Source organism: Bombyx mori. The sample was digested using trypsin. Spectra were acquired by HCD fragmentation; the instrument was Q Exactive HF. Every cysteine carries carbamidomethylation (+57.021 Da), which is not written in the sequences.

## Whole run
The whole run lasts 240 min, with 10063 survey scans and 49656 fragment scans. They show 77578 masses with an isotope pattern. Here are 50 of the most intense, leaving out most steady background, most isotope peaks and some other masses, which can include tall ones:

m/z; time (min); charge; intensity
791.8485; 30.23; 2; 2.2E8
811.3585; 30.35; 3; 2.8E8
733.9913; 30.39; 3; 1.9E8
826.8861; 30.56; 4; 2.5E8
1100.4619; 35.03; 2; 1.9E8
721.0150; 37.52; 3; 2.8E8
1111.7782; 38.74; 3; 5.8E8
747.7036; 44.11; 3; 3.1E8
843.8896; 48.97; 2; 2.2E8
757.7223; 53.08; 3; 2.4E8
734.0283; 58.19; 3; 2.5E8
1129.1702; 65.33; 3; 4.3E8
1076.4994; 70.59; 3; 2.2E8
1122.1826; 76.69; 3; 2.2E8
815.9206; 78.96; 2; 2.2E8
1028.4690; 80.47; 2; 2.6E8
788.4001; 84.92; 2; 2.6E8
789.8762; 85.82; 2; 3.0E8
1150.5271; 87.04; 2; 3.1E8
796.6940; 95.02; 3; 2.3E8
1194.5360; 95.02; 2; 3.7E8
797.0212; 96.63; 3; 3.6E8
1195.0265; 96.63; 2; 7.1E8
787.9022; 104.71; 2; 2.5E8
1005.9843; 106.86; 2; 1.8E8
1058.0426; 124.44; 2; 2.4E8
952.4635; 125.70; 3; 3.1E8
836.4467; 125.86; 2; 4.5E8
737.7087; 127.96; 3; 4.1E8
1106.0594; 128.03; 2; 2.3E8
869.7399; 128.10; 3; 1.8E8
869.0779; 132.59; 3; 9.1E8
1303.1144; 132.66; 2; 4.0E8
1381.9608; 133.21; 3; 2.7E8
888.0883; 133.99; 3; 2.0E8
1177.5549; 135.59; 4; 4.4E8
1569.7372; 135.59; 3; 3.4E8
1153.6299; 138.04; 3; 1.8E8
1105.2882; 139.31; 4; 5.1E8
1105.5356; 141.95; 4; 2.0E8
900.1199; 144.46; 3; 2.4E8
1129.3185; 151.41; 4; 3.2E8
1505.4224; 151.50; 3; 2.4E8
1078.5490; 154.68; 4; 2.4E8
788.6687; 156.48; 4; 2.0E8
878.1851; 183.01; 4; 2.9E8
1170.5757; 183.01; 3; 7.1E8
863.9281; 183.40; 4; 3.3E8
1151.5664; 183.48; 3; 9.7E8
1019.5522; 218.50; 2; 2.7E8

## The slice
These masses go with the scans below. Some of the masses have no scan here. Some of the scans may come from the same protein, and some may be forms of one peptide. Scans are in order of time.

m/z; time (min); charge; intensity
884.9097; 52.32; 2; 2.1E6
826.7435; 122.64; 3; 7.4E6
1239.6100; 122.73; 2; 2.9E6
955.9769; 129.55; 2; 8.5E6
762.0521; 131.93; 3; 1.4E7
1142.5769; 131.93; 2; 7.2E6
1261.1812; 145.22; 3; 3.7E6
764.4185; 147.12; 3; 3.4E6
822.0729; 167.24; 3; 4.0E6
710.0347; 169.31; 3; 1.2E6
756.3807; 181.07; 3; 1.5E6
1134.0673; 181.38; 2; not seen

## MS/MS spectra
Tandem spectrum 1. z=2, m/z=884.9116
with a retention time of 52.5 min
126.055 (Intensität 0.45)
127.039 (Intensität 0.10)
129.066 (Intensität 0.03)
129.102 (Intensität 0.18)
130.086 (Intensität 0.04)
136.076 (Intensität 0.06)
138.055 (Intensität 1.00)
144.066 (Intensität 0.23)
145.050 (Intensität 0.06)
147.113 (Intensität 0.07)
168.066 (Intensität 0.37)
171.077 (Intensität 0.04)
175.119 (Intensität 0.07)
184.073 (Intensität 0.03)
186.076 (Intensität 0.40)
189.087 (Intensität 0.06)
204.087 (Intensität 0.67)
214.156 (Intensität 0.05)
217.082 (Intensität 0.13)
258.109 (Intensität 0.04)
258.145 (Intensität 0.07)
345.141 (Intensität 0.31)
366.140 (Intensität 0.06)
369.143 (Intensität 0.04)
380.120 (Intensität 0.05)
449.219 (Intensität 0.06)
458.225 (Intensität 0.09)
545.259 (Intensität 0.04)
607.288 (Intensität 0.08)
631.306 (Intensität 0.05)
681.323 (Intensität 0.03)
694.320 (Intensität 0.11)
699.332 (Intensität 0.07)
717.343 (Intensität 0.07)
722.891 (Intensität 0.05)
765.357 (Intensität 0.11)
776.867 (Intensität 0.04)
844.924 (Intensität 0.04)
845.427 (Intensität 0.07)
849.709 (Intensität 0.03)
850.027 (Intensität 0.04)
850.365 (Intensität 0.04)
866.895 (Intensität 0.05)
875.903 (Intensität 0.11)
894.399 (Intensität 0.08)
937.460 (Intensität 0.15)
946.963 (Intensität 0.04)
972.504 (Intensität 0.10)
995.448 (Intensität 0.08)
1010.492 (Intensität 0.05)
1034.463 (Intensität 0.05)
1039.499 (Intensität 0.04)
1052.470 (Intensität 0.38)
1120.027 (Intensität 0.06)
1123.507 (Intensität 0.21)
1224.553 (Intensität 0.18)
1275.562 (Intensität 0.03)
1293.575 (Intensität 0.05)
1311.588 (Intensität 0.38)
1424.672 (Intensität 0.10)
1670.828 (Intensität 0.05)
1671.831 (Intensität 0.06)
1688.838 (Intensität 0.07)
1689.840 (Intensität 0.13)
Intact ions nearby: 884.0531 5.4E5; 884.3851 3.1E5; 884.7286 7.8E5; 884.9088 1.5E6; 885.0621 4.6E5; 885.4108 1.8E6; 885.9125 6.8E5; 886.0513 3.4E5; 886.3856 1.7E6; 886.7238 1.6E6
Possible sequences: {"SEQISTAGTEASGTGNMK": "firm, 99%"}
Protein: Alpha-1,4 glucan phosphorylase (100144545, B2CMB5)
Annotated peaks:
147.11: y1
449.22: y4
607.29: y6
694.32: y7
765.36: y8
894.40: y9
995.45: y10
1052.47: y11
1123.51: y12
1224.55: y13
1311.59: y14
1424.67: y15
776.87: y16++
217.08: b2
345.14: b3
458.23: b4
545.26: b5
717.34: b7
129.10: y1-H2O
130.09: y1-NH3
1034.46: y11-H2O
1293.58: y14-H2O
699.33: b7-H2O
189.09: a2
875.90: prec-H2O++

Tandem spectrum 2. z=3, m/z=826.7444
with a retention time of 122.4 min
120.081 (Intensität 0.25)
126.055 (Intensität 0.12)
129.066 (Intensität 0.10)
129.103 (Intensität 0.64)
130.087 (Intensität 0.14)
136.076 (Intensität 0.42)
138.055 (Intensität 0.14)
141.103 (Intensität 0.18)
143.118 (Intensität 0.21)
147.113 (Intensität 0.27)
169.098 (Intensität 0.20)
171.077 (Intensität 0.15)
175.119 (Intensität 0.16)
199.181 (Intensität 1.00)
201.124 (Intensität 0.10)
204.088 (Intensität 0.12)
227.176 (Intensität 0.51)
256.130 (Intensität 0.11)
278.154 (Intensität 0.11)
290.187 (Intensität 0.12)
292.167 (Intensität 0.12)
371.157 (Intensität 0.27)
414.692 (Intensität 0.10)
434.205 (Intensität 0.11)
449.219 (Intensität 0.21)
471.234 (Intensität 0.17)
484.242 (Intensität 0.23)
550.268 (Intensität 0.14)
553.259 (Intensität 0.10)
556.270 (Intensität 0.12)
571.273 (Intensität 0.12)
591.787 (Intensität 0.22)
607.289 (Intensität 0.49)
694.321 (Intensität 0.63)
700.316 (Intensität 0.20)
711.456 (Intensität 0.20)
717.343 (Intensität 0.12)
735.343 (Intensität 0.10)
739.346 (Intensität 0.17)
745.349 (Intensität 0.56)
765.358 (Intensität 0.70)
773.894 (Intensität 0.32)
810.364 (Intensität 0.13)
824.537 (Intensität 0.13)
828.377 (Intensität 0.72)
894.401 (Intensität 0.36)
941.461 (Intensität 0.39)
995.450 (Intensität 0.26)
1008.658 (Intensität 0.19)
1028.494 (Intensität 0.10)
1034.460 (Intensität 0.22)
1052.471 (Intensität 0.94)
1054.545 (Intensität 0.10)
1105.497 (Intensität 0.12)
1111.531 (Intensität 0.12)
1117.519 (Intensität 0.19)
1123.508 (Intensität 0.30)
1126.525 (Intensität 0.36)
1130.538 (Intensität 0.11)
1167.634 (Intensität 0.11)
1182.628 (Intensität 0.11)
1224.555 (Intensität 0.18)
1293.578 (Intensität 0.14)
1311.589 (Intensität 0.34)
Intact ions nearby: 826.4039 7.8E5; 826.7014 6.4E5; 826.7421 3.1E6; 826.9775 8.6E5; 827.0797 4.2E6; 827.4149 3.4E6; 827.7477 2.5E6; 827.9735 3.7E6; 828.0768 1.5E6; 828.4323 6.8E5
Against scan 1, the neutral mass is about 709.40 Da heavier. The peaks in common include that scan's y7, y8, y9, y10, y11, y12, y13 and y14. Moved by the same mass: scan 1's b3 to 1054.55 (b10 here), b4 to 1167.63 (b11 here).
Possible sequences: {"IIPASDLSEQISTAGTEASGTGNMK": "firm, 99%"}
Protein: Alpha-1,4 glucan phosphorylase (100144545, B2CMB5)
Annotated peaks:
147.11: y1
278.15: y2
449.22: y4
550.27: y5
607.29: y6
694.32: y7
765.36: y8
894.40: y9
995.45: y10
1052.47: y11
1123.51: y12
1224.56: y13
1311.59: y14
1126.53: y23++
227.18: b2
1054.55: b10
1167.63: b11
129.10: y1-H2O
130.09: y1-NH3
1034.46: y11-H2O
1105.50: y12-H2O
1293.58: y14-H2O
1117.52: y23-H2O++
199.18: a2
129.07: AG internal
141.10: PA-CO internal
169.10: PA internal
201.12: LS internal
256.13: PAS internal
371.16: PASD internal
484.24: PASDL internal
571.27: PASDLS internal

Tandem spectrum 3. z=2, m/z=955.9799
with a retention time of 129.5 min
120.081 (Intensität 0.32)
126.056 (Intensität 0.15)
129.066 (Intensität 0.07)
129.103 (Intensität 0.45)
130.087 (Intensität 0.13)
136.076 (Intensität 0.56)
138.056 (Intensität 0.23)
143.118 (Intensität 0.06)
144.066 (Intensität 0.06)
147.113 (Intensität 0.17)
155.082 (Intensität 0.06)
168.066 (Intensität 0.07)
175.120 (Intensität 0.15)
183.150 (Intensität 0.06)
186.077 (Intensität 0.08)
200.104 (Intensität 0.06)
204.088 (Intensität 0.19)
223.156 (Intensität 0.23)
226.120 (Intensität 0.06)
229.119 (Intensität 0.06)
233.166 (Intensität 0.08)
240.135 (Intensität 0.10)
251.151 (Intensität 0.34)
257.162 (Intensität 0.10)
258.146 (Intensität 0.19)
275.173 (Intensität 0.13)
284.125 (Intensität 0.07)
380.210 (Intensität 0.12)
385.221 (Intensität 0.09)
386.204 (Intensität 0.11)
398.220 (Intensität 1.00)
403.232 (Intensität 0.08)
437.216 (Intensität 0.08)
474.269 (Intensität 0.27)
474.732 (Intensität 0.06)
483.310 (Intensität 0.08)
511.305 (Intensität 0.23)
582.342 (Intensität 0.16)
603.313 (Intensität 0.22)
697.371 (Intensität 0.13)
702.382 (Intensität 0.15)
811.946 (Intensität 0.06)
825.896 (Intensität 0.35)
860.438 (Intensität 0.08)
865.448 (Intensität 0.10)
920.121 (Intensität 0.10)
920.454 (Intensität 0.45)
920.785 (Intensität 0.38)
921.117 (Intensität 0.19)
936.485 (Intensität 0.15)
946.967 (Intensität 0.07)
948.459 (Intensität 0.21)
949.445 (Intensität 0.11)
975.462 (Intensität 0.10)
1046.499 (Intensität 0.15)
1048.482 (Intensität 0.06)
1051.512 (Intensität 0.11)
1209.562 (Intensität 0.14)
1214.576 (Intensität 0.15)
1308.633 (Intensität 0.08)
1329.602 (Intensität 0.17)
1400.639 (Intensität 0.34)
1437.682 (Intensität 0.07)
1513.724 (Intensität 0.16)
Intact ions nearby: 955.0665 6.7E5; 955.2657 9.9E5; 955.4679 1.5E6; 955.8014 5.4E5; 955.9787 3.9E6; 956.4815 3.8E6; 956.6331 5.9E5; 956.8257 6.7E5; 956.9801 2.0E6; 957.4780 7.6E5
Possible sequences: {"FLHLADYDAYVEAQQK": "firm, 99%"}
Protein: Alpha-1,4 glucan phosphorylase (100144545, B2CMB5)
Annotated peaks:
147.11: y1
275.17: y2
403.23: y3
474.27: y4
603.31: y5
702.38: y6
865.45: y7
936.49: y8
1051.51: y9
1214.58: y10
1329.60: y11
1400.64: y12
1513.72: y13
825.90: y14++
398.22: b3
511.31: b4
582.34: b5
697.37: b6
860.44: b7
975.46: b8
1046.50: b9
1209.56: b10
1308.63: b11
1437.68: b12
129.10: y1-H2O
130.09: y1-NH3
257.16: y2-H2O
258.15: y2-NH3
385.22: y3-H2O
386.20: y3-NH3
380.21: b3-H2O
233.17: a2
483.31: a4
946.97: prec-H2O++
200.10: AQ internal
223.16: LH-CO internal
229.12: VE internal
251.15: LH internal
437.22: HLAD internal
120.08: Imm-F
136.08: Imm-Y

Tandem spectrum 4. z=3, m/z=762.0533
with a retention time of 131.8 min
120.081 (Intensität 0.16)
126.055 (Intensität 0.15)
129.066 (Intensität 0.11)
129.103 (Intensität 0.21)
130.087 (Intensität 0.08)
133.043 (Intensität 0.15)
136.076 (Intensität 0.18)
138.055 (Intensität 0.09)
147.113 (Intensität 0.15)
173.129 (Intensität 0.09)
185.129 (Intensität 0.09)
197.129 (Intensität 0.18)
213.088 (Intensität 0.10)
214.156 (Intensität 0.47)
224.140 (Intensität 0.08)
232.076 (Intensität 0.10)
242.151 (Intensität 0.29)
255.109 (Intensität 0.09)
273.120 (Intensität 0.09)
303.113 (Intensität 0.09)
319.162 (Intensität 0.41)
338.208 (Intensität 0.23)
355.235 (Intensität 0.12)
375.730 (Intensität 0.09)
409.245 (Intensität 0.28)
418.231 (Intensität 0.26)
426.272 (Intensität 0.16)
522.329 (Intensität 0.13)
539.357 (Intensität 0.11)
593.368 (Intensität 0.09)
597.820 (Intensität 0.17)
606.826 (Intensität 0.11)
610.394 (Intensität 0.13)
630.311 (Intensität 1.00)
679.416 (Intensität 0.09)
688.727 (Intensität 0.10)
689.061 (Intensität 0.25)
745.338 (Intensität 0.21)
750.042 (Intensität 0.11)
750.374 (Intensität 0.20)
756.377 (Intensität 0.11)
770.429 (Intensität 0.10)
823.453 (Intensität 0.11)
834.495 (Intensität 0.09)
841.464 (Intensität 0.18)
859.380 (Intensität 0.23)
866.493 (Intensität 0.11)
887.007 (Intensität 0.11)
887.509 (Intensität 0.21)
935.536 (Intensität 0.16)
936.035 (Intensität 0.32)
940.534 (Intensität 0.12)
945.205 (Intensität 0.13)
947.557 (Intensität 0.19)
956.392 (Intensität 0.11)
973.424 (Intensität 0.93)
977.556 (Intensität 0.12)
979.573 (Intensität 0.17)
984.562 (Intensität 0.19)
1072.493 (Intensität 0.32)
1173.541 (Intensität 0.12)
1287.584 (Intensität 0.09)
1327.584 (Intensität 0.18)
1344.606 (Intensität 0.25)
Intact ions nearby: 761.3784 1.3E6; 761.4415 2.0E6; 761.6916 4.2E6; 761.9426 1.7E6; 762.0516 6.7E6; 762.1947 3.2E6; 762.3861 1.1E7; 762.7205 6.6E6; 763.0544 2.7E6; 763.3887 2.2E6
Possible sequences: {"QIIALACAVGNTVNNDPDVGDK": "firm, 99%"}
Protein: Alpha-1,4 glucan phosphorylase (100144545, B2CMB5)
Annotated peaks:
147.11: y1
319.16: y3
418.23: y4
630.31: y6
745.34: y7
859.38: y8
973.42: y9
1072.49: y10
1173.54: y11
1287.58: y12
1344.61: y13
242.15: b2
355.24: b3
426.27: b4
539.36: b5
610.39: b6
770.43: b7
841.46: b8
940.53: b9
129.10: y1-H2O
130.09: y1-NH3
956.39: y9-NH3
1327.58: y13-NH3
224.14: b2-H2O
338.21: b3-NH3
409.25: b4-NH3
522.33: b5-NH3
593.37: b6-NH3
823.45: b8-H2O
214.16: a2
756.38: prec-NH3+++
185.13: IA internal
213.09: DP internal
232.08: AC internal
255.11: GNT-H2O internal
273.12: GNT internal
303.11: ACA internal
133.04: Imm-C(cam)

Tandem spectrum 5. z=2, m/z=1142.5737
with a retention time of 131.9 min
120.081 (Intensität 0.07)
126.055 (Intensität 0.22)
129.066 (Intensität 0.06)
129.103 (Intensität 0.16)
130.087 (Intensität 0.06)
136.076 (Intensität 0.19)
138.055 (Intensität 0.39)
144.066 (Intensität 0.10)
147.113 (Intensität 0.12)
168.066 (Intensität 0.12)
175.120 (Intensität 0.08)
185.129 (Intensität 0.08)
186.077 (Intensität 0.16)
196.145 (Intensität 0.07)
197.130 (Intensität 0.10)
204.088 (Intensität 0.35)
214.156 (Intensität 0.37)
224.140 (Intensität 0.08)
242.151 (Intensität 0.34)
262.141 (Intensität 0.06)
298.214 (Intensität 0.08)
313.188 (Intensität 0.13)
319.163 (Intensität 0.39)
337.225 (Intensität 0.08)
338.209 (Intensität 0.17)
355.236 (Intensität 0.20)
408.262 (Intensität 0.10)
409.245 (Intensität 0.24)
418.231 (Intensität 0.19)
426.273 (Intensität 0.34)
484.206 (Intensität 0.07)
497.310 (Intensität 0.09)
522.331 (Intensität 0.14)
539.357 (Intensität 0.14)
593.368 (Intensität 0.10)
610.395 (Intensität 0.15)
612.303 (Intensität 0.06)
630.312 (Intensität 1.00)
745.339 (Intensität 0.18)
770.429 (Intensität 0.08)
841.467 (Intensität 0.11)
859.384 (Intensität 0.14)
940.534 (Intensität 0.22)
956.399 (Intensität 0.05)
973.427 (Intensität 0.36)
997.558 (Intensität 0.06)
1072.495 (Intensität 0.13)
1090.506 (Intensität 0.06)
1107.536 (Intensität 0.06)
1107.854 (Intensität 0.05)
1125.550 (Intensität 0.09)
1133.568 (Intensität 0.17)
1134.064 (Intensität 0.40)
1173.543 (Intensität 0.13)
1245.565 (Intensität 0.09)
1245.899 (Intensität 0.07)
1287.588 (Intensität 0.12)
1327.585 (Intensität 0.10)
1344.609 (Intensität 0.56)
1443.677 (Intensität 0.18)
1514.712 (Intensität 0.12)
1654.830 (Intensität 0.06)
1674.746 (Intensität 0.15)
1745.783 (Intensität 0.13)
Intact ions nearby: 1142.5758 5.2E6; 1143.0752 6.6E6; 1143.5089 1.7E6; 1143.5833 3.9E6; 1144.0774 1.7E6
The same neutral mass as scan 4, in a different charge state and at about the same time. Shared peaks include scan 4's y6, y7, y8, y9, y10, y11, y12 and y13.
Possible sequences: {"QIIALACAVGNTVNNDPDVGDK": "firm, 99%"}
Protein: Alpha-1,4 glucan phosphorylase (100144545, B2CMB5)
Annotated peaks:
147.11: y1
262.14: y2
319.16: y3
418.23: y4
630.31: y6
745.34: y7
859.38: y8
973.43: y9
1072.50: y10
1173.54: y11
1287.59: y12
1344.61: y13
1443.68: y14
1514.71: y15
1674.75: y16
1745.78: y17
242.15: b2
355.24: b3
426.27: b4
539.36: b5
610.40: b6
770.43: b7
841.47: b8
940.53: b9
997.56: b10
1654.83: b16
129.10: y1-H2O
130.09: y1-NH3
612.30: y6-H2O
956.40: y9-NH3
1327.59: y13-NH3
224.14: b2-H2O
337.23: b3-H2O
338.21: b3-NH3
408.26: b4-H2O
409.25: b4-NH3
522.33: b5-NH3
593.37: b6-NH3
214.16: a2
1133.57: prec-H2O++
1134.06: prec-NH3++
185.13: IA internal
298.21: IIA internal
484.21: PDVGD internal

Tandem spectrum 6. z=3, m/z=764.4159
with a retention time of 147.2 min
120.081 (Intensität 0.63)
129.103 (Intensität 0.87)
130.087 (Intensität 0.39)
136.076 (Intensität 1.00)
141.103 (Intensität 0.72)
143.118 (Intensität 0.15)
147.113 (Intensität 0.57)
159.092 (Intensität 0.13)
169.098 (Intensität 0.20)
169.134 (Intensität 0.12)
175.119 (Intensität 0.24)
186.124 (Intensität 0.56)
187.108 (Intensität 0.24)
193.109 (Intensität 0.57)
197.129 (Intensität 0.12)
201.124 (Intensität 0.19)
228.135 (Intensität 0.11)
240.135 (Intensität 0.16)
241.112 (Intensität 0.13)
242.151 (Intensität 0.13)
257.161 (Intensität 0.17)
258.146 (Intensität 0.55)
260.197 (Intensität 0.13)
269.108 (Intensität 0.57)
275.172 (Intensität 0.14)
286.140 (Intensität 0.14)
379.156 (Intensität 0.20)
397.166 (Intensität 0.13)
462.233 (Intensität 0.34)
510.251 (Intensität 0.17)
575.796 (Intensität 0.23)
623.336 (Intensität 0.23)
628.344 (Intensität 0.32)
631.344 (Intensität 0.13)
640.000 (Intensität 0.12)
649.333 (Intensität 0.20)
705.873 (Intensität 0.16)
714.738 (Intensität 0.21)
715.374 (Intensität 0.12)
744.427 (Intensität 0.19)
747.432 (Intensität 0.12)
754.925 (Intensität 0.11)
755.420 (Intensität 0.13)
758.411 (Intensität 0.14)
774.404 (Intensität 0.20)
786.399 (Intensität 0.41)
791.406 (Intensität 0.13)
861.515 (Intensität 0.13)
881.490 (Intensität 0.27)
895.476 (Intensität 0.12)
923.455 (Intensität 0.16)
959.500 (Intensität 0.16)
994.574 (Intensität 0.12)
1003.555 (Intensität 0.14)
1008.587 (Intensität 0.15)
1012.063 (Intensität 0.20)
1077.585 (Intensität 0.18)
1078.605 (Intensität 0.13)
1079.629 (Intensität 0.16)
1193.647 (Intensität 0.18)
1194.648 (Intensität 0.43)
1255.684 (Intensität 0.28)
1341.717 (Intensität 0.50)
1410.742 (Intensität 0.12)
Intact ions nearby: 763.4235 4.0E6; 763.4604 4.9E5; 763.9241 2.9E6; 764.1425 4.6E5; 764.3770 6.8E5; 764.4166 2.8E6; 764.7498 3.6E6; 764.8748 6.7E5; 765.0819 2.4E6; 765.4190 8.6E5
Possible sequences: {"HMQLIYHINFLHLQEVQK": "firm, 99%"}
Protein: Alpha-1,4 glucan phosphorylase (100144545, B2CMB5)
Annotated peaks:
147.11: y1
275.17: y2
631.34: y5
744.43: y6
881.49: y7
994.57: y8
1255.68: y10
628.34: y10++
1012.06: y16++
1077.59: y17++
269.11: b2
397.17: b3
510.25: b4
623.34: b5
786.40: b6
923.46: b7
462.23: b7++
575.80: b9++
649.33: b10++
1410.74: b11
705.87: b11++
774.40: b12++
959.50: b15++
129.10: y1-H2O
130.09: y1-NH3
257.16: y2-H2O
258.15: y2-NH3
1003.56: y16-NH3++
379.16: b3-H2O
241.11: a2
758.41: prec-H2O+++
228.14: IN internal
242.15: QL internal
120.08: Imm-F
136.08: Imm-Y

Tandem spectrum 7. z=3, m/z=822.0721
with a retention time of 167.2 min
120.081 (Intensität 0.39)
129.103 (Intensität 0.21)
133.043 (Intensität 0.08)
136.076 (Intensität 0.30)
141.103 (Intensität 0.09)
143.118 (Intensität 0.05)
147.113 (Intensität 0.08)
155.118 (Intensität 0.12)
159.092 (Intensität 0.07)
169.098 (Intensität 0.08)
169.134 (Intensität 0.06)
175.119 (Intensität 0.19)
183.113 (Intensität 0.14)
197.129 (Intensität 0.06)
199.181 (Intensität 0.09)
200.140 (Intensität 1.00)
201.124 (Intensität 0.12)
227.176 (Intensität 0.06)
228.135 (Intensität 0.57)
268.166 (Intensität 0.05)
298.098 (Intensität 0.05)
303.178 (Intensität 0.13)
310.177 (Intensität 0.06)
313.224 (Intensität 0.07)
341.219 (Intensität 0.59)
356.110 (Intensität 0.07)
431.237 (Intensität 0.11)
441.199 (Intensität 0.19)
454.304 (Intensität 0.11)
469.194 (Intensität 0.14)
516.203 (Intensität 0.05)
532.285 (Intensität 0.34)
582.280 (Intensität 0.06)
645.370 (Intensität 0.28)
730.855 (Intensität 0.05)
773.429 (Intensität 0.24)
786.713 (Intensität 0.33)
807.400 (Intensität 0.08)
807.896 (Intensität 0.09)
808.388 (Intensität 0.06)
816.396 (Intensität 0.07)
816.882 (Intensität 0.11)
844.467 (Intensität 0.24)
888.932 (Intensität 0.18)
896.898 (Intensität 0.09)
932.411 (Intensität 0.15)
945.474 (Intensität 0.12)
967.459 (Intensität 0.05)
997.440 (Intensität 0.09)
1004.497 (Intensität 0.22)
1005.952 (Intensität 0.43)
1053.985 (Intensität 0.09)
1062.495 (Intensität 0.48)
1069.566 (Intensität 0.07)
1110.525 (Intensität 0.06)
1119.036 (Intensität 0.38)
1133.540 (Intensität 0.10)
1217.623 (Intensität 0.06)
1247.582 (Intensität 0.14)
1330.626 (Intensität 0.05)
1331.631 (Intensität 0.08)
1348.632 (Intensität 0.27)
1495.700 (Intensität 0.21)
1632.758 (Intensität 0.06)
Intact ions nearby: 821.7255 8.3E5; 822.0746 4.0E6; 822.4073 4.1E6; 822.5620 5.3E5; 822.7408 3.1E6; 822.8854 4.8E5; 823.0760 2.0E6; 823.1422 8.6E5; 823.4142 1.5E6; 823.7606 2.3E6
Possible sequences: {"NLLLFACHFTNECAQLTQGAR": "firm, 99%"}
Protein: Mitochondrial pyruvate carrier (101736572, A0A8R2QWF4)
Annotated peaks:
175.12: y1
303.18: y3
431.24: y4
532.29: y5
645.37: y6
773.43: y7
844.47: y8
1004.50: y9
1133.54: y10
1247.58: y11
1348.63: y12
1495.70: y13
1632.76: y14
816.88: y14++
896.90: y15++
932.41: y16++
1005.95: y17++
1062.50: y18++
1119.04: y19++
228.14: b2
341.22: b3
454.30: b4
1217.62: b10
730.86: b12++
1330.63: y12-H2O
997.44: y17-NH3++
1053.99: y18-NH3++
1110.53: y19-NH3++
200.14: a2
313.22: a3
816.40: prec-NH3+++
199.18: LL-CO internal
227.18: LL internal
298.10: CH internal
516.20: FACH internal
120.08: Imm-F
133.04: Imm-C(cam)
1331.63: y12-H2O M+1

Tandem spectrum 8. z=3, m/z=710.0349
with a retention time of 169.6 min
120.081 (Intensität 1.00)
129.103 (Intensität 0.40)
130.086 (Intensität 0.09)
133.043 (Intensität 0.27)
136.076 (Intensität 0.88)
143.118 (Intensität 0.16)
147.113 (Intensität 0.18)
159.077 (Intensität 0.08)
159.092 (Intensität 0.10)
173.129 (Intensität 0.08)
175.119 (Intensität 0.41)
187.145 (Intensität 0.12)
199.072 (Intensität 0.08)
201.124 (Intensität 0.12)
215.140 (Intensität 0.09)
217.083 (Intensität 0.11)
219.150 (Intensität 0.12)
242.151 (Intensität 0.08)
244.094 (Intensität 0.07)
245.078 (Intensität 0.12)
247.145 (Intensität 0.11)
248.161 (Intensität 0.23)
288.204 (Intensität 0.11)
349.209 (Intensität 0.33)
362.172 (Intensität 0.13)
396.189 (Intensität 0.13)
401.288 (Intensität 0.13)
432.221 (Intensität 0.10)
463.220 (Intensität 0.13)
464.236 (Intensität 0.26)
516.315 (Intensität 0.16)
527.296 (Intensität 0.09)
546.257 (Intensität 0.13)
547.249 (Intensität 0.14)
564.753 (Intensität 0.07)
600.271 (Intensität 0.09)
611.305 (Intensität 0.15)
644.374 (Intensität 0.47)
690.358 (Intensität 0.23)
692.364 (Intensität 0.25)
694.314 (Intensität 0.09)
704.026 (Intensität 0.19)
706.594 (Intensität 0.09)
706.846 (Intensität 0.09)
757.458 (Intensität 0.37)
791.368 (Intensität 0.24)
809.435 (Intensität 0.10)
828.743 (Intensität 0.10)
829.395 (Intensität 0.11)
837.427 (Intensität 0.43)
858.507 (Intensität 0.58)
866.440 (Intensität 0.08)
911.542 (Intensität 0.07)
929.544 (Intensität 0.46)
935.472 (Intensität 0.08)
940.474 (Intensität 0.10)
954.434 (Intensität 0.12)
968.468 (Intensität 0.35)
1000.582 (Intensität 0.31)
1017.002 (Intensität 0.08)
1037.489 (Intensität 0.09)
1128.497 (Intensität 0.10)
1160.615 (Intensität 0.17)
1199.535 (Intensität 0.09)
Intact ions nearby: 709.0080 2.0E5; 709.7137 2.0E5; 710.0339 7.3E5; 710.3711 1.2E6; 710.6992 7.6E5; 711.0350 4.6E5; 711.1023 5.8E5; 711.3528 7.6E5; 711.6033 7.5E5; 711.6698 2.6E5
Possible sequences: {"LRQEYFMCAATLQDIIR": "firm, 99%"}
Protein: Alpha-1,4 glucan phosphorylase (100144545, B2CMB5)
Annotated peaks:
175.12: y1
288.20: y2
401.29: y3
516.32: y4
644.37: y5
757.46: y6
858.51: y7
929.54: y8
1000.58: y9
1160.62: y10
527.30: b4
690.36: b5
837.43: b6
968.47: b7
1128.50: b8
564.75: b8++
1199.54: b9
600.27: b9++
911.54: y8-H2O
809.44: a6
940.47: a7
704.03: prec-H2O+++
187.15: TL-CO internal
215.14: TL internal
242.15: LQ internal
244.09: QD internal
120.08: Imm-F
133.04: Imm-C(cam)
136.08: Imm-Y

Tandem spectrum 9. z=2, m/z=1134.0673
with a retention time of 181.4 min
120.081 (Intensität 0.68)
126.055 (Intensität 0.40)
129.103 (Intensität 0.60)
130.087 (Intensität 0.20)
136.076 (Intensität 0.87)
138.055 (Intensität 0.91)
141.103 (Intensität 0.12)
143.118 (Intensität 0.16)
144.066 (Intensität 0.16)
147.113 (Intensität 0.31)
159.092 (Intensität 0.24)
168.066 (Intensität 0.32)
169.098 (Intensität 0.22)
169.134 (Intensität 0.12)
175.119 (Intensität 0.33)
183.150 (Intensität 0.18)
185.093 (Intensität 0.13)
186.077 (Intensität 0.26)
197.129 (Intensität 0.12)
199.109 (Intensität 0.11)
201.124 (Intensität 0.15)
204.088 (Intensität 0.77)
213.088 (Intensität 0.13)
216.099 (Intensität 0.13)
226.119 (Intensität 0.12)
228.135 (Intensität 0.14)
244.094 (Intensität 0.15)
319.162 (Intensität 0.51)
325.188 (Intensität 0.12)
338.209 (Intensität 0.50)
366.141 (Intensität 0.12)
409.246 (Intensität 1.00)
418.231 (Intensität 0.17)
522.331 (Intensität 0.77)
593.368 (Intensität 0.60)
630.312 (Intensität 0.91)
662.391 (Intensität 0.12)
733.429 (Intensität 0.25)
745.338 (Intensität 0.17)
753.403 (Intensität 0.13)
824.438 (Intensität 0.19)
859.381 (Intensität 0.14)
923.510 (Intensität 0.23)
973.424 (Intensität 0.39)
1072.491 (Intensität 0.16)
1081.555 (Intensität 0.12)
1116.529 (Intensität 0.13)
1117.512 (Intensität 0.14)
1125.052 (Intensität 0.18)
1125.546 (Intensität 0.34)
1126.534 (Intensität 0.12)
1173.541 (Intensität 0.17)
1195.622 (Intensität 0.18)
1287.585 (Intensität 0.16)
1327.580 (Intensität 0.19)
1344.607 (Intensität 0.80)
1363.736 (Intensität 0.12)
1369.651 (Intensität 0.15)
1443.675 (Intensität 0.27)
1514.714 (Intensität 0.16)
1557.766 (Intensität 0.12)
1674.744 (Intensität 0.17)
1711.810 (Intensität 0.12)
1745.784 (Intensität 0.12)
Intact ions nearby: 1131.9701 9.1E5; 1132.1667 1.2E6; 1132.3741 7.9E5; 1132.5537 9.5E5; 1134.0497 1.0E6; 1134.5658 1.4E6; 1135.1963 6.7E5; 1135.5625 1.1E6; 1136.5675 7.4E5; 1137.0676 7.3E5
Relative to scan 5, the neutral mass is about 17.01 Da lighter. Recurring here: scan 5's y10, y11, y12, y13, y14, y15, y16 and y17. Shifted by that mass: that scan's b6 to 593.37, b7 to 753.40, b8 to 824.44, b9 to 923.51.
Possible sequences: {"[-17.0265]-QIIALACAVGNTVNNDPDVGDK": "firm, 99%"}
Protein: Alpha-1,4 glucan phosphorylase (100144545, B2CMB5)
Annotated peaks:
147.11: y1
319.16: y3
418.23: y4
630.31: y6
745.34: y7
859.38: y8
973.42: y9
1072.49: y10
1173.54: y11
1287.59: y12
1344.61: y13
1443.68: y14
1514.71: y15
1674.74: y16
1745.78: y17
338.21: b3
409.25: b4
522.33: b5
593.37: b6
753.40: b7
824.44: b8
923.51: b9
1195.62: b12
129.10: y1-H2O
130.09: y1-NH3
1327.58: y13-NH3
197.13: a2
1125.05: prec-H2O++
1125.55: prec-NH3++
185.09: DP-CO internal
201.12: TV internal
213.09: DP internal
216.10: NT internal
228.14: AVG internal

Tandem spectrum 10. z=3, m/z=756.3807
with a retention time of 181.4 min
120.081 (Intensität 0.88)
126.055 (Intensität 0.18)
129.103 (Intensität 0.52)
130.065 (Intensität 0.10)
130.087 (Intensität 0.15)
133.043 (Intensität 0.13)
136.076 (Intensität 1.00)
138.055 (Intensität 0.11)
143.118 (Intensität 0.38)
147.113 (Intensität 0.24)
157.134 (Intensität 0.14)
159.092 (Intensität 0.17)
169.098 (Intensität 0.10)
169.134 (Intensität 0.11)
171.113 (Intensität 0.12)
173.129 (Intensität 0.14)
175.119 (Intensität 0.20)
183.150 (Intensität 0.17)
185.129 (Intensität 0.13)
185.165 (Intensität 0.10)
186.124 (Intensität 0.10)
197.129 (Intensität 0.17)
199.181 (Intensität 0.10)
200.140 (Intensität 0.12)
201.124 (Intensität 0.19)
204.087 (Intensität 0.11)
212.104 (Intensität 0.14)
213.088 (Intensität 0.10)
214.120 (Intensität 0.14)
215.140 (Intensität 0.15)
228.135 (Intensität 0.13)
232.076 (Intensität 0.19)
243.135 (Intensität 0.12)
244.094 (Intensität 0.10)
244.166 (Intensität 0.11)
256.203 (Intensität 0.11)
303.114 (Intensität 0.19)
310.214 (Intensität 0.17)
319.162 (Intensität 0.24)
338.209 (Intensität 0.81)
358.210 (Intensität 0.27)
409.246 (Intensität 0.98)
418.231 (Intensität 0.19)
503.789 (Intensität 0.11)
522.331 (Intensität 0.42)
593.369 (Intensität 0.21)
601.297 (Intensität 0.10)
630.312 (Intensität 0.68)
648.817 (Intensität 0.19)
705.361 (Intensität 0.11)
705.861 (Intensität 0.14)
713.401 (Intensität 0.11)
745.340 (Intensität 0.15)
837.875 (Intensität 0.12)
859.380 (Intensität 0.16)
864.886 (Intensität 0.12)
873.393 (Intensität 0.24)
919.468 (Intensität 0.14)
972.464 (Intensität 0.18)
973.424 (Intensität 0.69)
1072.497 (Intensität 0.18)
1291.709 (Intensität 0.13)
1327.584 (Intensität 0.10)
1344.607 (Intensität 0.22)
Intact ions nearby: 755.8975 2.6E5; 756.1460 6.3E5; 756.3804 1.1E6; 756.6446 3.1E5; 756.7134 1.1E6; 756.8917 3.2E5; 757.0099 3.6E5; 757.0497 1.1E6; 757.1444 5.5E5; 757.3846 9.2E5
Same neutral mass as scan 9, in a different charge state and at about the same time. Shared peaks include that scan's y3, y4, y6, y7, y8, y9, y10 and y13.
Possible sequences: {"[-17.0265]-QIIALACAVGNTVNNDPDVGDK": "firm, 99%"}
Protein: Alpha-1,4 glucan phosphorylase (100144545, B2CMB5)
Annotated peaks:
147.11: y1
319.16: y3
418.23: y4
630.31: y6
745.34: y7
859.38: y8
973.42: y9
1072.50: y10
1344.61: y13
837.88: y16++
873.39: y17++
338.21: b3
409.25: b4
522.33: b5
593.37: b6
129.10: y1-H2O
130.09: y1-NH3
1327.58: y13-NH3
864.89: y17-NH3++
197.13: a2
310.21: a3
143.12: AV-CO internal
157.13: IA-CO internal
171.11: AV internal
173.13: TV-CO internal
185.13: IA internal
186.12: VN-CO internal
201.12: TV internal
213.09: DP internal
214.12: VN internal
228.14: AVG internal
232.08: AC internal
303.11: ACA internal
133.04: Imm-C(cam)

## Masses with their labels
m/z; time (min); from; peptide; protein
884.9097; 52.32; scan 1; SEQISTAGTEASGTGNMK; Alpha-1,4 glucan phosphorylase (B2CMB5)
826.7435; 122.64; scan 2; IIPASDLSEQISTAGTEASGTGNMK; Alpha-1,4 glucan phosphorylase (B2CMB5)
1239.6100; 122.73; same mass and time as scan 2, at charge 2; IIPASDLSEQISTAGTEASGTGNMK; Alpha-1,4 glucan phosphorylase (B2CMB5)
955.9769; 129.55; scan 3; FLHLADYDAYVEAQQK; Alpha-1,4 glucan phosphorylase (B2CMB5)
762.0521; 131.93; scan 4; QIIALACAVGNTVNNDPDVGDK; Alpha-1,4 glucan phosphorylase (B2CMB5)
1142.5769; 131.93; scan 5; QIIALACAVGNTVNNDPDVGDK; Alpha-1,4 glucan phosphorylase (B2CMB5)
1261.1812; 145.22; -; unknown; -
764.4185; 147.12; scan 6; HMQLIYHINFLHLQEVQK; Alpha-1,4 glucan phosphorylase (B2CMB5)
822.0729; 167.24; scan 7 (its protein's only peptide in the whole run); NLLLFACHFTNECAQLTQGAR; Mitochondrial pyruvate carrier (A0A8R2QWF4) (rests on one peptide)
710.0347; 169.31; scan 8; LRQEYFMCAATLQDIIR; Alpha-1,4 glucan phosphorylase (B2CMB5)
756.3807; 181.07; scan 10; [-17.0265]-QIIALACAVGNTVNNDPDVGDK; Alpha-1,4 glucan phosphorylase (B2CMB5)
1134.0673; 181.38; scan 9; [-17.0265]-QIIALACAVGNTVNNDPDVGDK; Alpha-1,4 glucan phosphorylase (B2CMB5)

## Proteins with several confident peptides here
- Scans 1, 2, 3, 4, 5, 6, 8, 9 and 10: 6 peptides of Alpha-1,4 glucan phosphorylase (100144545, B2CMB5). These scans cover residues 293-309, 399-416, 618-639, 656-680 and 771-786 of its 841 residues.